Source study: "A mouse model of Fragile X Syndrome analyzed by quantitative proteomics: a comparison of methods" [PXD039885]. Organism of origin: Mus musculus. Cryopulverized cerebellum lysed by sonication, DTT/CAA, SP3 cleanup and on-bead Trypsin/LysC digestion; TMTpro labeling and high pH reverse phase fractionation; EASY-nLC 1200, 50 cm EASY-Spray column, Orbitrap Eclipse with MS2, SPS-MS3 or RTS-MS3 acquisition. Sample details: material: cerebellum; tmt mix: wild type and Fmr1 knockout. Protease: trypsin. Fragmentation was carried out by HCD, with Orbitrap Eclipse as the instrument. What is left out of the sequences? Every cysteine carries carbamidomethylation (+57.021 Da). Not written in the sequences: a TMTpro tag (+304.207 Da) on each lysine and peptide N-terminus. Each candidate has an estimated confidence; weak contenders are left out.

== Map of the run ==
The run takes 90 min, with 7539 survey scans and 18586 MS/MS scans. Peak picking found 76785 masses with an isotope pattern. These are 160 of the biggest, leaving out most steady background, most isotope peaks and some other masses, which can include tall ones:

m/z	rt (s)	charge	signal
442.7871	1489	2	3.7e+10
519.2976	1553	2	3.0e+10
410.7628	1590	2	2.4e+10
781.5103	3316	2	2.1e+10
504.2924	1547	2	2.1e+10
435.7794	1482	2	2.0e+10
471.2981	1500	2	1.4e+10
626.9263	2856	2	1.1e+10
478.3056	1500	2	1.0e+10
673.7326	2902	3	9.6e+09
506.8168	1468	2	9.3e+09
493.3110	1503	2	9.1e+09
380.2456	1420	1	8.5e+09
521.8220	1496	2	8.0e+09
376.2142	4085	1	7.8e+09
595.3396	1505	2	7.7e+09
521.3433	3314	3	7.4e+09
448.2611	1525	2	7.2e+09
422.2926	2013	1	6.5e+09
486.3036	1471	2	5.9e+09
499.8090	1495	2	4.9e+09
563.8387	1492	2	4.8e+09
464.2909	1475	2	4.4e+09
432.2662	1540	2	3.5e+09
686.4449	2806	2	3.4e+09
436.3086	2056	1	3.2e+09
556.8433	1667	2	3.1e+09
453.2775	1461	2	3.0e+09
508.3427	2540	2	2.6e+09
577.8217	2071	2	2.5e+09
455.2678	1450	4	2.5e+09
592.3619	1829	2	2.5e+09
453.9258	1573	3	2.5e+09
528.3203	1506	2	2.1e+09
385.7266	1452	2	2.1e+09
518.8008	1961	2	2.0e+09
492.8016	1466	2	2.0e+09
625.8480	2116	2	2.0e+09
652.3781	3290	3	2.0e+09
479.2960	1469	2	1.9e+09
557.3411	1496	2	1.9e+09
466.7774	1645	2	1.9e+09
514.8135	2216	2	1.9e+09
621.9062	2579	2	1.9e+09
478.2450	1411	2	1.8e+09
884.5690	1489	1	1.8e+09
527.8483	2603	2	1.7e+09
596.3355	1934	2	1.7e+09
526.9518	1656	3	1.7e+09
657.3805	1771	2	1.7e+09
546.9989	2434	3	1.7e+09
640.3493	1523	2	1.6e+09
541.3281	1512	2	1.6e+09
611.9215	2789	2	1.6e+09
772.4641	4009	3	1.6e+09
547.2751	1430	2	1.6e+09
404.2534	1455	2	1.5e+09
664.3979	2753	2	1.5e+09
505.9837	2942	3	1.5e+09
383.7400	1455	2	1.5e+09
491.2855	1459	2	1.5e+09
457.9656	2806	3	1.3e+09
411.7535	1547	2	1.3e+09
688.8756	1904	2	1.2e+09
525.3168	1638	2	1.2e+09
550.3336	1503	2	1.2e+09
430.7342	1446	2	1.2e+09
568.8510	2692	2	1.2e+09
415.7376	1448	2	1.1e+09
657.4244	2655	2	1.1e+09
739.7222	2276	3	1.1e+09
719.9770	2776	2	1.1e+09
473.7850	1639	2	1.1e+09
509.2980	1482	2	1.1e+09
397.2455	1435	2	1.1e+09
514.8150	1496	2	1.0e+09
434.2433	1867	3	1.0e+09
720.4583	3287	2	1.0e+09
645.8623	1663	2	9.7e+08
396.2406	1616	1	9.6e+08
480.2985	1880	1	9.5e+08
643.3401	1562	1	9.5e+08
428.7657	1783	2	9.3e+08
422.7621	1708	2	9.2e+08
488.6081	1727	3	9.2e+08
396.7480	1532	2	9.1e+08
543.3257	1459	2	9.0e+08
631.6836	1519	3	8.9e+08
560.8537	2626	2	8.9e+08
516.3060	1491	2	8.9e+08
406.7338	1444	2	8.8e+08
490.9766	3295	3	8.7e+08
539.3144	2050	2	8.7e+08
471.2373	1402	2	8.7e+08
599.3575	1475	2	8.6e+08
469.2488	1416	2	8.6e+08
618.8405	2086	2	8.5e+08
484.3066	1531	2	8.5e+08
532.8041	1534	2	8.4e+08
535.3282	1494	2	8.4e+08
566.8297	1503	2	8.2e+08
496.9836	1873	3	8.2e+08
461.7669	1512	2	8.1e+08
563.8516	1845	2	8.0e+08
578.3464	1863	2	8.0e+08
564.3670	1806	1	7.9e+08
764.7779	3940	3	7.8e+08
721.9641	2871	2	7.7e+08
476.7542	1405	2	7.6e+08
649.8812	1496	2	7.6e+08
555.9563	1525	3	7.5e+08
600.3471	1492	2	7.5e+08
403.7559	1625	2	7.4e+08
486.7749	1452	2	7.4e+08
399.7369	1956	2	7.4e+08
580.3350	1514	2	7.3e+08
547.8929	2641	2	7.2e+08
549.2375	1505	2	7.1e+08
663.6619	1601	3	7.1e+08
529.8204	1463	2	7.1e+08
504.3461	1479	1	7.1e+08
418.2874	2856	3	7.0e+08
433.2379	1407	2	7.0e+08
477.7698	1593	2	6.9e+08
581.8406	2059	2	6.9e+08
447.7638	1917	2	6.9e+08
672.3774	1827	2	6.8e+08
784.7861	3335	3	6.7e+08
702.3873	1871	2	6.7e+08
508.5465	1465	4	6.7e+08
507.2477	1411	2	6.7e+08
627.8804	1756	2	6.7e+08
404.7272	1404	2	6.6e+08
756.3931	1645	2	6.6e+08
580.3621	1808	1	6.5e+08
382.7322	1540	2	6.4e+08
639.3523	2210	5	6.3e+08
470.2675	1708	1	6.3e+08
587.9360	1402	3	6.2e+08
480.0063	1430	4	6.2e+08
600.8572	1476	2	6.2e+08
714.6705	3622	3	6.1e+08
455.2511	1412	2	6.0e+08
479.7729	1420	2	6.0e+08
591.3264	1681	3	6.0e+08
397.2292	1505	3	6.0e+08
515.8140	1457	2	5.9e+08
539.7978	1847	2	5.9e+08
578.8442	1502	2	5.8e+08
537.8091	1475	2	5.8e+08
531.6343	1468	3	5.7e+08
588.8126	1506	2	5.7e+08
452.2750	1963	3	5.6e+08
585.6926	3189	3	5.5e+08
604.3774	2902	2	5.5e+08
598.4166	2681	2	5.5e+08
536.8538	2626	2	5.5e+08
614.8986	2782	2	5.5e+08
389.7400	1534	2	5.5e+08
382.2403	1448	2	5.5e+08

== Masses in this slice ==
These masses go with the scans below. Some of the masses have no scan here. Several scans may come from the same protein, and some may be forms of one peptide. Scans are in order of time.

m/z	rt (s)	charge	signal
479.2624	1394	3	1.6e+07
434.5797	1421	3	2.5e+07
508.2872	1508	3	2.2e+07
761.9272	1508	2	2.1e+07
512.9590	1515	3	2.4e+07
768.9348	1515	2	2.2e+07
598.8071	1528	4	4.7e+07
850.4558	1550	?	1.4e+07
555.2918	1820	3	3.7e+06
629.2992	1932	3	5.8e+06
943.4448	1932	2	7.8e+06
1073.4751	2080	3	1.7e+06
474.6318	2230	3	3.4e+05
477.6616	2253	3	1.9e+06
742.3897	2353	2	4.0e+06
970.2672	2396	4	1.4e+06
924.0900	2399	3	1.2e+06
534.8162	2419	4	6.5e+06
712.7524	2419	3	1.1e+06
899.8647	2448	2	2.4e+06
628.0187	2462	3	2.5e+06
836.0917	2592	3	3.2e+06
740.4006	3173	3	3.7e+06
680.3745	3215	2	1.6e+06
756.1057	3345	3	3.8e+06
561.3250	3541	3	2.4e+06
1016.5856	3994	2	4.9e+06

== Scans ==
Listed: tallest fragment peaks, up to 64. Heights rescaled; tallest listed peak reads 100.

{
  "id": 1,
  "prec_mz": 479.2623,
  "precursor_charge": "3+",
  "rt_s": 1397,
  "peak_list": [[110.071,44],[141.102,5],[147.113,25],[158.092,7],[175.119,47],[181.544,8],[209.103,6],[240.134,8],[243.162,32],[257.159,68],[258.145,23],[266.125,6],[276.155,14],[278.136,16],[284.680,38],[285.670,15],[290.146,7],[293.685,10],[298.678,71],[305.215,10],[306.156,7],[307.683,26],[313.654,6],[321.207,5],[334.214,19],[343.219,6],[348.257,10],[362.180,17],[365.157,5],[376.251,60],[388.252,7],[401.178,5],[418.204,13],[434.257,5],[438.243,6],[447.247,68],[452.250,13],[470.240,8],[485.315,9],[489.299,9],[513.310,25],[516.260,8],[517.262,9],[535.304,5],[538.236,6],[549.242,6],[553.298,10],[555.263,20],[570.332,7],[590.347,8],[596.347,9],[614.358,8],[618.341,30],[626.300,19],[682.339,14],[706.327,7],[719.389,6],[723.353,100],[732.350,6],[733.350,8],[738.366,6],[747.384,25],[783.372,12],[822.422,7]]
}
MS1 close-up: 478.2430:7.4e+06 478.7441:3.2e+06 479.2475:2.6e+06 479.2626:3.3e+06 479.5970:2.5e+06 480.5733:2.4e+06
Possible peptides: {"AHTVPAHQDR": "99%"}
Peaks accounted for:
- y1, 175.119
- y2, 290.146
- y3, 418.204
- y4, 555.263
- y4(2+), 278.136
- y5, 626.300
- y5(2+), 313.654
- y6, 723.353
- y6(2+), 362.180
- y7, 822.422
- b1, 376.251
- b2, 513.310
- b2(2+), 257.159
- b3, 614.358
- b3(2+), 307.683
- y1-NH3, 158.092
- y3-NH3, 401.178
- y4-NH3, 538.236
- y6-NH3, 706.327
- b3-H2O, 596.347
- b3-H2O(2+), 298.678
- a1, 348.257
- a2, 485.315
- int. AH, 209.103
- int. HQ, 266.125
- int. PAH, 306.156
- int. PAHQD, 549.242
- imm(H), 110.071
- intact tag, 305.215

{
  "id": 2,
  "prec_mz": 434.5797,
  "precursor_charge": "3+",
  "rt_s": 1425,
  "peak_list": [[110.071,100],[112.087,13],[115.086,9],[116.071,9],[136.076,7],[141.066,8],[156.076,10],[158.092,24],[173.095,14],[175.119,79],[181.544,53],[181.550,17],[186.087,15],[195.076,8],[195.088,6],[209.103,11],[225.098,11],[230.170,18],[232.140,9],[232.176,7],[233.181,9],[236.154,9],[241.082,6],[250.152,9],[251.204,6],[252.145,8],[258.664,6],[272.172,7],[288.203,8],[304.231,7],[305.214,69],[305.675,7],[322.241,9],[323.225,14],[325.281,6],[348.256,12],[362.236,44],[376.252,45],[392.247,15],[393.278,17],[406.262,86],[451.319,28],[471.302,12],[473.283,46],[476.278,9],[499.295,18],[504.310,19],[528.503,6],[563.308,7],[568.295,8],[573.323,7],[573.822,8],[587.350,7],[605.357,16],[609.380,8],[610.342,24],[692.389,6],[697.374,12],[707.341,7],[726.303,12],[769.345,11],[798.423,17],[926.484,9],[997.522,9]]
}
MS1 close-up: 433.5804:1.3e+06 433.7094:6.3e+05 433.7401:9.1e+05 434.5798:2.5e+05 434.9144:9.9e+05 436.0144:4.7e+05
Possible peptides: {"AQTSHANLR": "99%"}
Peaks accounted for:
- y1, 175.119
- y2, 288.203
- y4, 473.283
- y5, 610.342
- y5(2+), 305.675
- y6, 697.374
- y7, 798.423
- y8, 926.484
- b1, 376.252
- b2, 504.310
- b3, 605.357
- b4, 692.389
- y1-NH3, 158.092
- b3-H2O, 587.350
- a1, 348.256
- imm(H), 110.071
- imm(R-NH3), 112.087
- intact tag, 305.214

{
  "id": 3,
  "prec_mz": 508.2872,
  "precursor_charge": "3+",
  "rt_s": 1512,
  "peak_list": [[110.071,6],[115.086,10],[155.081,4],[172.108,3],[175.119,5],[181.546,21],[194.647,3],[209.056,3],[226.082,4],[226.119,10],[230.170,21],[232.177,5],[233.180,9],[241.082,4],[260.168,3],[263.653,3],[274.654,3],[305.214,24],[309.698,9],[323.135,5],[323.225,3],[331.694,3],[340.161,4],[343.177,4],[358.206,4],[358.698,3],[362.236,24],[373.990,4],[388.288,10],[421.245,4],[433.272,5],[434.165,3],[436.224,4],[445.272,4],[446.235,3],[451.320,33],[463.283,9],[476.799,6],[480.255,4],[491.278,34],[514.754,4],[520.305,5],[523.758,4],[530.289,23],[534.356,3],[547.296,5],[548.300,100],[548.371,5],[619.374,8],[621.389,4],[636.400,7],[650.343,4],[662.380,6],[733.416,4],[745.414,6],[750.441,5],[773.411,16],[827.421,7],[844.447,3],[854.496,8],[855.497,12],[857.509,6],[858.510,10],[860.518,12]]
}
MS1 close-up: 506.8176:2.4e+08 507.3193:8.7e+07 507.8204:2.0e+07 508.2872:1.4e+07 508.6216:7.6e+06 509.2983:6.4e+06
Possible peptides: {"GEGPQNQGK": "99%"}
Peaks accounted for:
- y1, 451.320
- y3, 636.400
- y4, 750.441
- b1, 362.236
- b2, 491.278
- b3, 548.300
- b5, 773.411
- y3-NH3, 619.374
- y4-NH3, 733.416
- b3-H2O, 530.289
- a2, 463.283
- a3, 520.305
- a5, 745.414
- int. GP, 155.081
- int. PQ, 226.119
- int. PQN, 340.161
- intact tag, 305.214

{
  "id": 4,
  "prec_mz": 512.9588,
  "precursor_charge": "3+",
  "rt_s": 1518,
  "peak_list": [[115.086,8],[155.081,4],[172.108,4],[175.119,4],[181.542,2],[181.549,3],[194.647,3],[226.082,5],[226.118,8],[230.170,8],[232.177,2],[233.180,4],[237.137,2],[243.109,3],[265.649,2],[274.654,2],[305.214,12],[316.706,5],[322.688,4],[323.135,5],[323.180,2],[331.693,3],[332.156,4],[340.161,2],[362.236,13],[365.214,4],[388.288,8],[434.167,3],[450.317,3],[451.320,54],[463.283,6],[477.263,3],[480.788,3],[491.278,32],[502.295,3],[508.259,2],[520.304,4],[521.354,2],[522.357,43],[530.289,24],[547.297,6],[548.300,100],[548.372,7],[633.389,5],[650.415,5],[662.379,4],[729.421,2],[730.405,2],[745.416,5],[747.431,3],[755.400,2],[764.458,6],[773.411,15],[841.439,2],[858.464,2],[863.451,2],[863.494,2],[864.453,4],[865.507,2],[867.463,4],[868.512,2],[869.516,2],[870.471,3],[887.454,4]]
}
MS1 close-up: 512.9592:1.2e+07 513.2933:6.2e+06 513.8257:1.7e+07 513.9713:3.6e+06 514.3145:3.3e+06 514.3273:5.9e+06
Possible peptides: {"GEGPQNQAK": "99%"}
Peaks accounted for:
- y1, 451.320
- y2, 522.357
- y3, 650.415
- y4, 764.458
- b1, 362.236
- b2, 491.278
- b3, 548.300
- b5, 773.411
- b6, 887.454
- y3-NH3, 633.389
- y4-NH3, 747.431
- b3-H2O, 530.289
- b5-H2O, 755.400
- a2, 463.283
- a3, 520.304
- a5, 745.416
- int. GP, 155.081
- int. PQ, 226.118
- int. QN, 243.109
- int. PQN, 340.161
- intact tag, 305.214

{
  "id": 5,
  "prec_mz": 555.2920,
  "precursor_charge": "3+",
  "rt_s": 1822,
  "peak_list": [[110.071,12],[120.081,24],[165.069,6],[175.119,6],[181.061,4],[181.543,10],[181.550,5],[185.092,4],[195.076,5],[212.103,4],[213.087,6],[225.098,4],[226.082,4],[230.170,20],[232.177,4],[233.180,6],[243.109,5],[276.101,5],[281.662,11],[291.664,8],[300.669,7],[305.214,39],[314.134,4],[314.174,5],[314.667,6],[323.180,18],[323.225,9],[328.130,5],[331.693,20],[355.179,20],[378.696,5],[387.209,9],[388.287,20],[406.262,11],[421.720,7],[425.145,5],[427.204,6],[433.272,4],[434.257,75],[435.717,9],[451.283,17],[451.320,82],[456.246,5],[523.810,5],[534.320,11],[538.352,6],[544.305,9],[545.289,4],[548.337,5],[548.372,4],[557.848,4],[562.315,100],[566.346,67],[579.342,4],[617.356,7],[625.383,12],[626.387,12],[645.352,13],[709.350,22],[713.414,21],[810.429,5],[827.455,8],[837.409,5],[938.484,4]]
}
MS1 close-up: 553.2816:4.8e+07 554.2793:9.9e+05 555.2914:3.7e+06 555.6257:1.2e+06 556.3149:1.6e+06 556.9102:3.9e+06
Possible peptides: {"EQM[Oxidation]QNFDK": "99%"}
Peaks accounted for:
- y1, 451.320
- y2, 566.346
- y3, 713.414
- y4, 827.455
- b1, 434.257
- b2, 562.315
- b3, 709.350
- b4, 837.409
- y2-H2O, 548.337
- y4-NH3, 810.429
- y5-NH3, 938.484
- b2-H2O, 544.305
- b2-NH3, 545.289
- b3-CH4SO, 645.352
- a1, 406.262
- a2, 534.320
- int. QN, 243.109
- int. QM[Oxidation], 276.101
- imm(F), 120.081
- intact tag, 305.214

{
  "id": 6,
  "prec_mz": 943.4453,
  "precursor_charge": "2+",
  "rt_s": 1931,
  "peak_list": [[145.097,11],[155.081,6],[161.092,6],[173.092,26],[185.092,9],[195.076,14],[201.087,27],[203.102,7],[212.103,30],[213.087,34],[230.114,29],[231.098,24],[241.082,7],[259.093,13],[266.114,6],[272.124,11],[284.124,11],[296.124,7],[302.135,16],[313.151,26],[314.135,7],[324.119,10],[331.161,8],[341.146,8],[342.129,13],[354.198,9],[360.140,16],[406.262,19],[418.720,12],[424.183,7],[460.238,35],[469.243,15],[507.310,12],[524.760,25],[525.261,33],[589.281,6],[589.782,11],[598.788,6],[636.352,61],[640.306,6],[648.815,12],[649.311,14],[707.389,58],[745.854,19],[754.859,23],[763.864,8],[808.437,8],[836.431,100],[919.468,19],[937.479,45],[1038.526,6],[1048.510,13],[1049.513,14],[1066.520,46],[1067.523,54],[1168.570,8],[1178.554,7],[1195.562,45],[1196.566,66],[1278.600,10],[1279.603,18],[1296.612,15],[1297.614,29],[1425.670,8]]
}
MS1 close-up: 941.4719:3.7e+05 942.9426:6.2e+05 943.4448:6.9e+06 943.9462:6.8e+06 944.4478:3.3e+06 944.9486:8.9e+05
Possible peptides: {"TTEAETEETQTAEAA": "99%"}
Peaks accounted for:
- y2, 161.092
- b1, 406.262
- b2, 507.310
- b3, 636.352
- b4, 707.389
- b5, 836.431
- b6, 937.479
- b7, 1066.520
- b8, 1195.562
- b9, 1296.612
- y3-H2O, 272.124
- b6-H2O, 919.468
- b7-H2O, 1048.510
- b9-H2O, 1278.600
- a5, 808.437
- a7, 1038.526
- int. TEA-H2O, 284.124
- int. TEA, 302.135
- int. TQT-H2O, 313.151
- int. TQT, 331.161
- int. ETE-H2O, 342.129
- int. ETE, 360.140
- b7-H2O M+1, 1049.513
- b7 M+1, 1067.523
- b8 M+1, 1196.566

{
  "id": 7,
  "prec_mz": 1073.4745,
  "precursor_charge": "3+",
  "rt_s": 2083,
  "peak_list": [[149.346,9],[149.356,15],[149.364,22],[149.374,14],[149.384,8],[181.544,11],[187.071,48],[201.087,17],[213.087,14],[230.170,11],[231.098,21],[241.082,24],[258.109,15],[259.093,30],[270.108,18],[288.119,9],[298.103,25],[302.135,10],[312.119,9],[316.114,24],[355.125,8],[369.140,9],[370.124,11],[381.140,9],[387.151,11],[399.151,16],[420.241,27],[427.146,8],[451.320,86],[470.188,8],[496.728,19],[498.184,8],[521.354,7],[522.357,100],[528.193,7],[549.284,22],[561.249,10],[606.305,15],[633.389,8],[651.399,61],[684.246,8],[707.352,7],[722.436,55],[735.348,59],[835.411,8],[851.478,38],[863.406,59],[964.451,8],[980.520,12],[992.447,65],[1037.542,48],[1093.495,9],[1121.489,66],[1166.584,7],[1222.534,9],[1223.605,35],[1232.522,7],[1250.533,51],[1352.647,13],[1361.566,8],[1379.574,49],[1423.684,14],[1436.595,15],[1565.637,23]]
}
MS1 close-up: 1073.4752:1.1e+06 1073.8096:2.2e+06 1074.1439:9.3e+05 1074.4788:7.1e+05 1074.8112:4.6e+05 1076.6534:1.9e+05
Possible peptides: {"DEGEQEEEEGETEAEGEGEEAEAK": "99%"}
Peaks accounted for:
- y1, 451.320
- y2, 522.357
- y3, 651.399
- y4, 722.436
- y5, 851.478
- y6, 980.520
- y7, 1037.542
- y8, 1166.584
- y9, 1223.605
- y10, 1352.647
- y11, 1423.684
- b1, 420.241
- b2, 549.284
- b3, 606.305
- b4, 735.348
- b5, 863.406
- b6, 992.447
- b7, 1121.489
- b8, 1250.533
- b9, 1379.574
- b10, 1436.595
- b11, 1565.637
- y3-H2O, 633.389
- b8-H2O, 1232.522
- b9-H2O, 1361.566
- a4, 707.352
- a5, 835.411
- a6, 964.451
- a7, 1093.495
- a8, 1222.534
- int. EG, 187.071
- int. EA, 201.087
- int. ET-H2O, 213.087
- int. ET, 231.098
- int. EE-H2O, 241.082
- int. EQ, 258.109
- int. EE, 259.093
- int. GET-H2O, 270.108
- int. GET, 288.119
- int. EGE-H2O, 298.103
- int. TEA, 302.135
- int. EGE, 316.114
- int. EQE-H2O, 369.140
- int. EQE, 387.151

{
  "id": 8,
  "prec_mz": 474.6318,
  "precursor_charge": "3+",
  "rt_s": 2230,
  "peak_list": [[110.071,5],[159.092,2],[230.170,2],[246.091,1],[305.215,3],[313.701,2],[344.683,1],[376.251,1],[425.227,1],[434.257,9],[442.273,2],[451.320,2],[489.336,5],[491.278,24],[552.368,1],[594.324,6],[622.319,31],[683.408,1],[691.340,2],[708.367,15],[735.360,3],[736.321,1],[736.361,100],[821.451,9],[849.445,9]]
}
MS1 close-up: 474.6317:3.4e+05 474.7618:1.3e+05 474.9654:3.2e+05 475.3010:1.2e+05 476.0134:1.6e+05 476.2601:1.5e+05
Possible peptides: {"ALHLMTK": "90%"}
Peaks accounted for:
- y1, 451.320
- y2, 552.368
- y3, 683.408
- b1, 376.251
- b2, 489.336
- b3(2+), 313.701
- imm(H), 110.071
- intact tag, 305.215

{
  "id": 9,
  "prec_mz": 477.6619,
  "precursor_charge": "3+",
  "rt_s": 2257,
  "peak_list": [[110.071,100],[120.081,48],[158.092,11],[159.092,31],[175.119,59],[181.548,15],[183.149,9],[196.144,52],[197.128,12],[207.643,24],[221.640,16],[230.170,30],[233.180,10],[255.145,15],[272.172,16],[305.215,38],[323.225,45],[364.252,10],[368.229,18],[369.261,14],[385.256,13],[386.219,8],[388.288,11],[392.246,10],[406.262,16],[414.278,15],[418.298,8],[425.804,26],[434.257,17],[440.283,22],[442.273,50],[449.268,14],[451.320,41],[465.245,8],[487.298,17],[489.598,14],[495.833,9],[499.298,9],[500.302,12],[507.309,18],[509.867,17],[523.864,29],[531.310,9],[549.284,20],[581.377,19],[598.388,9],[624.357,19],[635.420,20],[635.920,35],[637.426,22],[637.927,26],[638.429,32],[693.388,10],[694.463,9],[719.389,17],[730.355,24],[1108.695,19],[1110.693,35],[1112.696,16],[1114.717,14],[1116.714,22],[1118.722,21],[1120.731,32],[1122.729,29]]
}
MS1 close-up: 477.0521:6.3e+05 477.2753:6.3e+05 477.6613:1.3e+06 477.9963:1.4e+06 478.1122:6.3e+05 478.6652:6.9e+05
Possible peptides: {"KIPVPLR": "90%"}
Peaks accounted for:
- y1, 175.119
- y3, 385.256
- y5, 581.377
- y6, 694.463
- b1(2+), 369.261
- b2(2+), 425.804
- b4(2+), 523.864
- y1-NH3, 158.092
- y3-NH3, 368.229
- intact tag, 305.215

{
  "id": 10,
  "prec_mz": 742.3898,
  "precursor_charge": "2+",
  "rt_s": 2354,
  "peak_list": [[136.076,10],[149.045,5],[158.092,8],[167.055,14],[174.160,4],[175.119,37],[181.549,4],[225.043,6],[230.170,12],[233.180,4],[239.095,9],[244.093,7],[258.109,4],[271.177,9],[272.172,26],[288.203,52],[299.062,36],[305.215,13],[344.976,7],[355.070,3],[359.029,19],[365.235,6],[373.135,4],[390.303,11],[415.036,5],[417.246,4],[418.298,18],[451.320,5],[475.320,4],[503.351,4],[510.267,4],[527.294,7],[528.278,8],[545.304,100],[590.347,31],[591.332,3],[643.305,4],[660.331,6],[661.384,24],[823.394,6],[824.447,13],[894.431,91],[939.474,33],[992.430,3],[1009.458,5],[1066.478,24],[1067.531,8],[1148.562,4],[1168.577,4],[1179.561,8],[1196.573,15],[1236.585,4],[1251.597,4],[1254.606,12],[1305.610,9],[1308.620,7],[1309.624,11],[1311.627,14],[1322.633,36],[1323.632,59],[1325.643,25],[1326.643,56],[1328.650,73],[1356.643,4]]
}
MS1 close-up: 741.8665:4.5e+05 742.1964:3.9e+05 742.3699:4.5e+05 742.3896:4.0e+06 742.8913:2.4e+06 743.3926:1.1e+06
Possible peptides: {"LGDAYDQEIR": "99%"}
Peaks accounted for:
- y1, 175.119
- y2, 288.203
- y3, 417.246
- y4, 545.304
- y5, 660.331
- y6, 823.394
- y7, 894.431
- y8, 1009.458
- y9, 1066.478
- b1, 418.298
- b2, 475.320
- b3, 590.347
- b4, 661.384
- b5, 824.447
- b6, 939.474
- b7, 1067.531
- b8, 1196.573
- y1-NH3, 158.092
- y2-NH3, 271.177
- y4-H2O, 527.294
- y4-NH3, 528.278
- y5-NH3, 643.305
- y8-NH3, 992.430
- a1, 390.303
- a8, 1168.577
- int. DQ, 244.093
- int. QE, 258.109
- int. DQE, 373.135
- imm(Y), 136.076
- intact tag, 305.215

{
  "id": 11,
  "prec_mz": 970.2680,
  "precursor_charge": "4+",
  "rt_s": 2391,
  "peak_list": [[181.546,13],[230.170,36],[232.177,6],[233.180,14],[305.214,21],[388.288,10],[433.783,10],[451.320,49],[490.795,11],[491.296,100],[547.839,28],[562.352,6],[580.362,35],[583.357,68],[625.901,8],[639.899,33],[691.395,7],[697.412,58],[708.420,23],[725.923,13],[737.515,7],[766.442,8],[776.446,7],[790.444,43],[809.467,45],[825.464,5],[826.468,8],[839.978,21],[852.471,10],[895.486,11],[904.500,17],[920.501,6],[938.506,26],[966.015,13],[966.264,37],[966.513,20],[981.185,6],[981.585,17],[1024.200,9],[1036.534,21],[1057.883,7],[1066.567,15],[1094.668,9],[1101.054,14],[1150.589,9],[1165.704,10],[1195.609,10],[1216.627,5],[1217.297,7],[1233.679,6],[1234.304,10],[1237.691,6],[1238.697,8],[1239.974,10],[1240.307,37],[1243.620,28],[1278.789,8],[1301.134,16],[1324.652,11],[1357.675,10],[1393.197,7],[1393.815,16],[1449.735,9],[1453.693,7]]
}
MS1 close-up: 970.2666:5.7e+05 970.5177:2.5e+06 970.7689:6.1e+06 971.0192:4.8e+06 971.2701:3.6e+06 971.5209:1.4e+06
Possible peptides: {"KEDIAINGEVEGKEEEEQETQEK": "99%"}
Peaks accounted for:
- y1, 451.320
- y2, 580.362
- y3, 708.420
- y4, 809.467
- y5, 938.506
- y6, 1066.567
- y7, 1195.609
- y8, 1324.652
- y9, 1453.693
- y12(2+), 1036.534
- y13(2+), 1101.054
- y14(2+), 1150.589
- y16(2+), 1243.620
- b1, 737.515
- b2(2+), 433.783
- b3, 981.585
- b3(2+), 491.296
- b4, 1094.668
- b4(2+), 547.839
- b5, 1165.704
- b5(2+), 583.357
- b6, 1278.789
- b6(2+), 639.899
- y2-H2O, 562.352
- y3-NH3, 691.395
- y5-H2O, 920.501
- b11-NH3(2+), 895.486
- parent-NH3(4+), 966.015
- intact tag, 305.214
- parent-NH3(4+) M+1, 966.264
- parent-NH3(4+) M+2, 966.513

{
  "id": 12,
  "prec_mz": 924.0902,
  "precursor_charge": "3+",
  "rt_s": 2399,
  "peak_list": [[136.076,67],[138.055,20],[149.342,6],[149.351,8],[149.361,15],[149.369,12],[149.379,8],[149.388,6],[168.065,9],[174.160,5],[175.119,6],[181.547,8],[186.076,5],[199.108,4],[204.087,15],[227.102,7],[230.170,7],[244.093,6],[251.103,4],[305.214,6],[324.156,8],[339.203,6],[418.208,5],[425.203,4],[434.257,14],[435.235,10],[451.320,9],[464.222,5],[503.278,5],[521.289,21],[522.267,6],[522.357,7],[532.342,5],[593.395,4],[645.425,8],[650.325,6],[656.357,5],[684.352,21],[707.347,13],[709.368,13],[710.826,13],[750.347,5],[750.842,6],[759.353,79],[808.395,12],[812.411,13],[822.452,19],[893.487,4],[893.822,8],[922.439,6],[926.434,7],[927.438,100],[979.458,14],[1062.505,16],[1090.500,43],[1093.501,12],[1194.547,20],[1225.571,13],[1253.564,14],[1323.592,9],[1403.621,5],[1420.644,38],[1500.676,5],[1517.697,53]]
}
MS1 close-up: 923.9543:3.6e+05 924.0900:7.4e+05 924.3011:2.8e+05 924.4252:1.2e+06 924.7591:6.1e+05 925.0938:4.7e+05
Possible peptides: {"ESYQDYYPPETNGNTGGASPYR": "99%"}
Peaks accounted for:
- y1, 175.119
- y3, 435.235
- y4, 522.267
- y6, 650.325
- y7, 707.347
- y8, 808.395
- y9, 922.439
- y10, 979.458
- y11, 1093.501
- y12, 1194.547
- y13, 1323.592
- y14, 1420.644
- y14(2+), 710.826
- y15, 1517.697
- y15(2+), 759.353
- b1, 434.257
- b2, 521.289
- b3, 684.352
- b4, 812.411
- b5, 927.438
- b6, 1090.500
- b7, 1253.564
- y3-NH3, 418.208
- y14-NH3, 1403.621
- y15-NH3, 1500.676
- y15-H2O(2+), 750.347
- y15-NH3(2+), 750.842
- b2-H2O, 503.278
- a3, 656.357
- a6, 1062.505
- a7, 1225.571
- int. PE-CO, 199.108
- int. PE, 227.102
- int. QD, 244.093
- int. SY, 251.103
- int. PPE, 324.156
- int. PPET, 425.203
- imm(Y), 136.076
- intact tag, 305.214

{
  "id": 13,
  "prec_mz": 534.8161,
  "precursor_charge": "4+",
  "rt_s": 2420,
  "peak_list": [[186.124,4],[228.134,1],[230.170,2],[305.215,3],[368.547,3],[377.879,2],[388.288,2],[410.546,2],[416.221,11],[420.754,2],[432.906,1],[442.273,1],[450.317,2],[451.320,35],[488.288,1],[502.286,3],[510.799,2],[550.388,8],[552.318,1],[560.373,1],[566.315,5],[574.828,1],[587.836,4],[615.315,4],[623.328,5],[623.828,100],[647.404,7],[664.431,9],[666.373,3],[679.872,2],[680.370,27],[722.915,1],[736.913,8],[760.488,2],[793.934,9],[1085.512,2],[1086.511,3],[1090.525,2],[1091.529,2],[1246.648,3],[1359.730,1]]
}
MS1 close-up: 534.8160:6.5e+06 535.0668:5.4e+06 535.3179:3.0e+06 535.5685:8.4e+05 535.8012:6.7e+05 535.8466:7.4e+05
Possible peptides: {"HLREYQDLLNVK": "99%"}
Peaks accounted for:
- y1, 451.320
- y2, 550.388
- y3, 664.431
- b1, 442.273
- b4(2+), 420.754
- b5(2+), 502.286
- b6(2+), 566.315
- b6(3+), 377.879
- b7, 1246.648
- b7(2+), 623.828
- b7(3+), 416.221
- b8, 1359.730
- b8(2+), 680.370
- b9(2+), 736.913
- b10(2+), 793.934
- y3-NH3, 647.404
- y4-NH3, 760.488
- b7-NH3(2+), 615.315
- int. LN, 228.134
- intact tag, 305.215

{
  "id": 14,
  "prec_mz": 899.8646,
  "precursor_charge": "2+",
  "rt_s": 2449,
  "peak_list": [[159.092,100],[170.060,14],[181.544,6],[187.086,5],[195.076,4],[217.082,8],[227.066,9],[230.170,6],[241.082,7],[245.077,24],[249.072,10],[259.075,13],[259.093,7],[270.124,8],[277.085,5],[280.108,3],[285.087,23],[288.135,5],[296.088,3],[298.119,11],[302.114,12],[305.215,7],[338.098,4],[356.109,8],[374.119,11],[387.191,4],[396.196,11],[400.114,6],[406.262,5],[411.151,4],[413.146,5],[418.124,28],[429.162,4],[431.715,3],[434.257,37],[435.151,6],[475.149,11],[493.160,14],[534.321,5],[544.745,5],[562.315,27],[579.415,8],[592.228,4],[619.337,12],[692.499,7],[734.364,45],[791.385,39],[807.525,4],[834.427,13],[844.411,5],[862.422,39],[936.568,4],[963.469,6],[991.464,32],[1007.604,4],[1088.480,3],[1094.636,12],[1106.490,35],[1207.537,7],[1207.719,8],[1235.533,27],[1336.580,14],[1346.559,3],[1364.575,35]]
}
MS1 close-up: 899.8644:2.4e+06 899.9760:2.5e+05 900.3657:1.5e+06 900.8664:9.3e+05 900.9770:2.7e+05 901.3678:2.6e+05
Possible peptides: {"EQGDGAEDEEWDD": "99%"}
Peaks accounted for:
- y2, 249.072
- y3, 435.151
- b1, 434.257
- b2, 562.315
- b3, 619.337
- b4, 734.364
- b5, 791.385
- b6, 862.422
- b7, 991.464
- b8, 1106.490
- b9, 1235.533
- b10, 1364.575
- b6-H2O, 844.411
- b8-H2O, 1088.480
- b10-H2O, 1346.559
- a1, 406.262
- a2, 534.321
- a6, 834.427
- a7, 963.469
- a9, 1207.537
- a10, 1336.580
- int. ED-CO, 217.082
- int. ED-H2O, 227.066
- int. EE-H2O, 241.082
- int. ED, 245.077
- int. EE, 259.093
- int. WD, 302.114
- int. EDE-H2O, 356.109
- int. EDE, 374.119
- imm(W), 159.092
- intact tag, 305.215

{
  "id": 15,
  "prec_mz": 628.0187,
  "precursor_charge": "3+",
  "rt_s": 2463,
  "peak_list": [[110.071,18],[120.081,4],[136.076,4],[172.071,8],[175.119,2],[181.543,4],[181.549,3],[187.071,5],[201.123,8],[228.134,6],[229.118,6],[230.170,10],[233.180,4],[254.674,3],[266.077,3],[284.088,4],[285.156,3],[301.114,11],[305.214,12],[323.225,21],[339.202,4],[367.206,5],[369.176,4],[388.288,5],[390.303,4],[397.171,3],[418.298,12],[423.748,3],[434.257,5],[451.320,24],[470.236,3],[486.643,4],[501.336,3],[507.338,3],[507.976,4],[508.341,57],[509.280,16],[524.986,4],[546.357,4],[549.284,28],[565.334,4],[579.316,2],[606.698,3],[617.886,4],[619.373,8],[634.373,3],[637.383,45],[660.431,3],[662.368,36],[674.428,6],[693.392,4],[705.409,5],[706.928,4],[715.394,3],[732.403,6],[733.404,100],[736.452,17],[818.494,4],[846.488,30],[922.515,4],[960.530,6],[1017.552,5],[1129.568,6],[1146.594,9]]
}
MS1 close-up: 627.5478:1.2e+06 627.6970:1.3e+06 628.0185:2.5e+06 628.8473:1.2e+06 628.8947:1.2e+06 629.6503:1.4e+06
Possible peptides: {"EDIAINGEVEGK": "99%"}
Peaks accounted for:
- y1, 451.320
- y2, 508.341
- y2(2+), 254.674
- y3, 637.383
- y4, 736.452
- y6, 922.515
- b1, 434.257
- b2, 549.284
- b3, 662.368
- b4, 733.404
- b5, 846.488
- b6, 960.530
- b7, 1017.552
- b8, 1146.594
- y3-H2O, 619.373
- b4-H2O, 715.394
- b8-NH3, 1129.568
- a3, 634.373
- a4, 705.409
- a5, 818.494
- int. NG, 172.071
- int. GE, 187.071
- int. DI-CO, 201.123
- int. IN, 228.134
- int. DI, 229.118
- int. ING, 285.156
- int. NGE, 301.114
- intact tag, 305.214

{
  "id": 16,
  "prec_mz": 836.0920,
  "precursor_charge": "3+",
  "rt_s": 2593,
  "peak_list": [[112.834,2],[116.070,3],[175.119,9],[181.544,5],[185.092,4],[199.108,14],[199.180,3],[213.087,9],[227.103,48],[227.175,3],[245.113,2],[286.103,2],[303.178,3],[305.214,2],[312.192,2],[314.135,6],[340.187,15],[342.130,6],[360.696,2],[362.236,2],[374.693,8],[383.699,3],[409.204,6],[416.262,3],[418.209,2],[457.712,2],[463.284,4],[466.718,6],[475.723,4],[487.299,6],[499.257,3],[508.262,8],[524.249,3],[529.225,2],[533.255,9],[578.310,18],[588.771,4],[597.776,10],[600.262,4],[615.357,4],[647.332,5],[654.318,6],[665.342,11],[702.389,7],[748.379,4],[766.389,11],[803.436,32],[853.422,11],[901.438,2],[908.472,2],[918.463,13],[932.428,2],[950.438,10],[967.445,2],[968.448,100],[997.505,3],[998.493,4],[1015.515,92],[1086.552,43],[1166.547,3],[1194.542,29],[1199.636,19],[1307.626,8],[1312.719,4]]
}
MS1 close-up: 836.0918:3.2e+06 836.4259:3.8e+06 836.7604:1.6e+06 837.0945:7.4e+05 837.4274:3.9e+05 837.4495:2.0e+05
Possible peptides: {"GTDSTSDPELIAPDTSQALQR": "99%"}
Peaks accounted for:
- y1, 175.119
- y2, 303.178
- y3, 416.262
- y4, 487.299
- y5, 615.357
- y6, 702.389
- y7, 803.436
- y8, 918.463
- y9, 1015.515
- y9(2+), 508.262
- y10, 1086.552
- y11, 1199.636
- y12, 1312.719
- b1, 362.236
- b2, 463.284
- b3, 578.310
- b4, 665.342
- b5, 766.389
- b6, 853.422
- b7, 968.448
- b9, 1194.542
- b10, 1307.626
- y8-NH3, 901.438
- y9-H2O, 997.505
- y9-NH3, 998.493
- y9-H2O(2+), 499.257
- b4-H2O, 647.332
- b5-H2O, 748.379
- b7-H2O, 950.438
- a9, 1166.547
- int. DP-CO, 185.092
- int. PE-CO, 199.108
- int. LI-CO, 199.180
- int. DP, 213.087
- int. PE, 227.103
- int. LI, 227.175
- int. PDT, 314.135
- int. PEL, 340.187
- int. DPE, 342.130
- int. PDTSQ, 529.225
- int. PDTSQA, 600.262
- intact tag, 305.214

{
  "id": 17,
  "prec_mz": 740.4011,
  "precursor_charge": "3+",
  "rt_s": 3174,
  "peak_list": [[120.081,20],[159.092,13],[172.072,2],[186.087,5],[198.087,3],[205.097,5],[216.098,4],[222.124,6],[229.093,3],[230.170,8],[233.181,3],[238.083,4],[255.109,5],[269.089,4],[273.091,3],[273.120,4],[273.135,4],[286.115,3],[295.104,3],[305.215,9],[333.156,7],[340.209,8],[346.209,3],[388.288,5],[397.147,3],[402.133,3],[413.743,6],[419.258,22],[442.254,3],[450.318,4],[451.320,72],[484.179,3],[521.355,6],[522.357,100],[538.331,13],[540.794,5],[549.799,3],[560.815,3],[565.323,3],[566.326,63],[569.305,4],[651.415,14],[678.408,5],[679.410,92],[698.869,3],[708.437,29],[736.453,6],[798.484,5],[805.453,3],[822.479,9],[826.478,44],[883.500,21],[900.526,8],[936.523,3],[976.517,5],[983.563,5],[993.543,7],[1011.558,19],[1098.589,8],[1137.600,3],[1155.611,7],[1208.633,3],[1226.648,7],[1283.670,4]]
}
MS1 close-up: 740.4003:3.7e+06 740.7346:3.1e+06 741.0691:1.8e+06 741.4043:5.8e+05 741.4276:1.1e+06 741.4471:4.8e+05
Possible peptides: {"NFIFGQSGAGNNWAK": "99%"}
Peaks accounted for:
- y1, 451.320
- y2, 522.357
- y3, 708.437
- y4, 822.479
- y5, 936.523
- y6, 993.543
- y9, 1208.633
- b1, 419.258
- b2, 566.326
- b3, 679.410
- b4, 826.478
- b5, 883.500
- b6, 1011.558
- b7, 1098.589
- b8, 1155.611
- b9, 1226.648
- b10, 1283.670
- y3-NH3(2+), 346.209
- y4-NH3, 805.453
- y6-NH3, 976.517
- b8-H2O, 1137.600
- a2, 538.331
- a3, 651.415
- a4, 798.484
- a6, 983.563
- int. GN, 172.072
- int. GQ, 186.087
- int. QS-H2O, 198.087
- int. FG, 205.097
- int. QS, 216.098
- int. NN, 229.093
- int. GQS-H2O, 255.109
- int. GQS, 273.120
- int. GNN, 286.115
- int. FGQ, 333.156
- imm(F), 120.081
- imm(W), 159.092
- intact tag, 305.215

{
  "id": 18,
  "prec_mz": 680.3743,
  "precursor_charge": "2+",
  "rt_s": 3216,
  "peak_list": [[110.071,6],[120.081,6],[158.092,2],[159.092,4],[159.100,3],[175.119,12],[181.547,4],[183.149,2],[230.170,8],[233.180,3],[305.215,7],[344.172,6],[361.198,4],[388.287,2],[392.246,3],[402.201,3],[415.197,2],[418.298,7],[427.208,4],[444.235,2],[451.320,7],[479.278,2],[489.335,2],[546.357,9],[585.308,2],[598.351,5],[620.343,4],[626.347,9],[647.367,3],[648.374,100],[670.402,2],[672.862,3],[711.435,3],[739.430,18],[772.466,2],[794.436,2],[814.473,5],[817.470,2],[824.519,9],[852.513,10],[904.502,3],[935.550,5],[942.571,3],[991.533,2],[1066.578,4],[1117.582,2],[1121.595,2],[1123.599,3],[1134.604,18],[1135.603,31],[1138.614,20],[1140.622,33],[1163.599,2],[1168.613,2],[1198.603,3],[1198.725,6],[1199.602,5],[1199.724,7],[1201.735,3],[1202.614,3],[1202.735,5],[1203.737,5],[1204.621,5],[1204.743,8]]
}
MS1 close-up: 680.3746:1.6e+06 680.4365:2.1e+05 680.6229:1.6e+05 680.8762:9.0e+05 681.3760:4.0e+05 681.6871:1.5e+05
Possible peptides: {"SSFLIM[Oxidation]WR": "99%"}
Peaks accounted for:
- y1, 175.119
- y2, 361.198
- b1, 392.246
- b2, 479.278
- b3, 626.347
- b4, 739.430
- b5, 852.513
- y1-NH3, 158.092
- y2-NH3, 344.172
- y3-CH4SO, 444.235
- y5-CH4SO, 670.402
- y6-CH4SO, 817.470
- y7-CH4SO, 904.502
- b6-CH4SO, 935.550
- a3, 598.351
- a4, 711.435
- a5, 824.519
- parent-CH4SO(2+), 648.374
- imm(F), 120.081
- imm(W), 159.092
- intact tag, 305.215

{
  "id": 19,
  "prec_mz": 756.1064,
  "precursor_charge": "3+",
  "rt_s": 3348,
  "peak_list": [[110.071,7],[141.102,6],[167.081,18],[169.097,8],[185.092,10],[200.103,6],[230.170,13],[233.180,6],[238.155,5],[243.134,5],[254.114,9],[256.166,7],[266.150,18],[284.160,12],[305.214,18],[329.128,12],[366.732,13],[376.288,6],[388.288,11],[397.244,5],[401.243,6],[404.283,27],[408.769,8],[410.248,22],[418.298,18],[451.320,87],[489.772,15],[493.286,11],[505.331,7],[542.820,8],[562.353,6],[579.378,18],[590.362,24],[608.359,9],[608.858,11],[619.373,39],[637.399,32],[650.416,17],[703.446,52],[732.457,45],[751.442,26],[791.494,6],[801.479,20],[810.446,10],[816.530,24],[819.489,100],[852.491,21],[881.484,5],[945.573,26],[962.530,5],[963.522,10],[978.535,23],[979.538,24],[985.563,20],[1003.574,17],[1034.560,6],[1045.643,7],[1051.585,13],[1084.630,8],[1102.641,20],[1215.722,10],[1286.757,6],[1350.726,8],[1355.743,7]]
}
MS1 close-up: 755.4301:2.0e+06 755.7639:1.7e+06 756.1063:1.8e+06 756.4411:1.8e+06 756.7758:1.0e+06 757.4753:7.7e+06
Possible peptides: {"LSNLSPSVIAQTNWK": "99%"}
Peaks accounted for:
- y1, 451.320
- y2, 637.399
- y3, 751.442
- y4, 852.491
- y6, 1051.585
- b1, 418.298
- b2, 505.331
- b3, 619.373
- b4, 732.457
- b5, 819.489
- b7, 1003.574
- b8, 1102.641
- b9, 1215.722
- b10, 1286.757
- y5-H2O, 962.530
- y5-NH3, 963.522
- y6-NH3, 1034.560
- b5-H2O, 801.479
- b7-H2O, 985.563
- b8-H2O, 1084.630
- a5, 791.494
- int. SP-H2O, 167.081
- int. SP, 185.092
- int. AQ, 200.103
- int. PSV-H2O, 266.150
- int. PSV, 284.160
- int. PSVI, 397.244
- intact tag, 305.214
Looks chimeric with: VWLIEVNGAPACAQK (3+, m/z 755.43): y2 579.378, b2 590.362, y3 650.416, b3 703.446, y4 810.446, b4 816.530, y5 881.484, b5 945.573, y6 978.535

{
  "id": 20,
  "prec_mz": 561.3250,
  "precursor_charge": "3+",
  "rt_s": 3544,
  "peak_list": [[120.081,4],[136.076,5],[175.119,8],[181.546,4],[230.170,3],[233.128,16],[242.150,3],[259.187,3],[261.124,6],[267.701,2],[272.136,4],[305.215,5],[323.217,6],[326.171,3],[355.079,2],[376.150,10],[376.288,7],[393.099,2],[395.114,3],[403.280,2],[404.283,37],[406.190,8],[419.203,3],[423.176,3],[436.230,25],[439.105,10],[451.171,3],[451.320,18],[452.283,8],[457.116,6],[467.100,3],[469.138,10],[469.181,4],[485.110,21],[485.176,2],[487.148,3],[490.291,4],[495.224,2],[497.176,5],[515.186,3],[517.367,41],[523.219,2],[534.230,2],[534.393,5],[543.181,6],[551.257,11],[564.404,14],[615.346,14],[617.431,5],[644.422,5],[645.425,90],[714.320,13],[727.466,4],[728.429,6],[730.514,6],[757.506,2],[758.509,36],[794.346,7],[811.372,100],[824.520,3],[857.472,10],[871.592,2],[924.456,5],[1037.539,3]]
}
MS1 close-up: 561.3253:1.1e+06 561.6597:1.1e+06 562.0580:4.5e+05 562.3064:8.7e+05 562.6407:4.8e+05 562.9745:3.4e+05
Possible peptides: {"VIQIIPYDFNR": "99%"}
Peaks accounted for:
- y1, 175.119
- y3, 436.230
- y4, 551.257
- y5, 714.320
- y6, 811.372
- y6(2+), 406.190
- y7, 924.456
- y8, 1037.539
- b1, 404.283
- b2, 517.367
- b3, 645.425
- b4, 758.509
- b5, 871.592
- y2-NH3, 272.136
- y3-NH3, 419.203
- y4-NH3, 534.230
- y6-NH3, 794.346
- a1, 376.288
- a3, 617.431
- a4, 730.514
- int. PY-CO, 233.128
- int. IQ, 242.150
- int. PY, 261.124
- int. PYD, 376.150
- int. QIIP, 452.283
- int. PYDF, 523.219
- imm(F), 120.081
- imm(Y), 136.076
- intact tag, 305.215
Looks chimeric with: FYLEPYLK (3+, m/z 561.00): y1 451.320, y2 564.404, b2 615.346, y3 727.466, b3 728.429, y4 824.520, b4 857.472

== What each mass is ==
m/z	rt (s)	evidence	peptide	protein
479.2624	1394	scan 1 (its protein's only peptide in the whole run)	AHTVPAHQDR	Hccs (rests on one peptide)
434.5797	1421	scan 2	AQTSHANLR	Rrbp1
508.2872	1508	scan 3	GEGPQNQGK	Rrbp1
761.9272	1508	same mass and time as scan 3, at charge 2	GEGPQNQGK	Rrbp1
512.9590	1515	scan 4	GEGPQNQAK	Rrbp1
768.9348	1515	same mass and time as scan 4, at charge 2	GEGPQNQAK	Rrbp1
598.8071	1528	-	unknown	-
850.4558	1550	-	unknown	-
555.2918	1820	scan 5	EQM[Oxidation]QNFDK	Dennd5a (or a close relative)
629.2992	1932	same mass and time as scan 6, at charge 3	TTEAETEETQTAEAA	Mrpl1
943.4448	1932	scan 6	TTEAETEETQTAEAA	Mrpl1
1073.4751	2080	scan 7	DEGEQEEEEGETEAEGEGEEAEAK	Nefm
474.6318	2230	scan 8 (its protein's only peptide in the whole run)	ALHLMTK	Thg1l (rests on one peptide)
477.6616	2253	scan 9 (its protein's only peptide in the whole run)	KIPVPLR	Eif2s3y (rests on one peptide)
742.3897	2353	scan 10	LGDAYDQEIR	Nefm
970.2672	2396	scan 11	KEDIAINGEVEGKEEEEQETQEK	Nefm
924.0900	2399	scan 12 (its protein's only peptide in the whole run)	ESYQDYYPPETNGNTGGASPYR	Apba2 (rests on one peptide)
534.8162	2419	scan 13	HLREYQDLLNVK	Nefm (or a close relative)
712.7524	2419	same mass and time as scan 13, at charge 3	HLREYQDLLNVK	Nefm (or a close relative)
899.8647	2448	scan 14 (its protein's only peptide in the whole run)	EQGDGAEDEEWDD	Arpin (rests on one peptide)
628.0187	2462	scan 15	EDIAINGEVEGK	Nefm
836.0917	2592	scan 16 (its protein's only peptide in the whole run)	GTDSTSDPELIAPDTSQALQR	Nacad (rests on one peptide)
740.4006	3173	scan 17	NFIFGQSGAGNNWAK	Tubb3
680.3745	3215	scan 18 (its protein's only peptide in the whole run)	SSFLIM[Oxidation]WR	Vps25 (rests on one peptide)
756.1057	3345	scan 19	LSNLSPSVIAQTNWK	Dennd5a
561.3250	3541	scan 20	VIQIIPYDFNR	Ptpre
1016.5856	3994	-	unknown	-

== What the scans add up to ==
- Scans 2, 3 and 4: 3 peptides of Ribosome-binding protein 1 (Rrbp1, Q99PL5). These scans cover residues 412-420, 663-671 and 1097-1105 of its 1605 residues.
- Scans 5 and 19: 2 peptides of DENN domain-containing protein 5A (Dennd5a, Q6PAL8). These scans cover residues 550-557 and 735-749 of its 1287 residues. 1 of the peptides could also come from a close relative.
- Scans 7, 10, 11, 13 and 15: 5 peptides of Neurofilament medium polypeptide (Nefm, P08553). These scans cover residues 144-153, 378-389, 554-577 and 729-751 of its 848 residues. 1 of the peptides could also come from a close relative.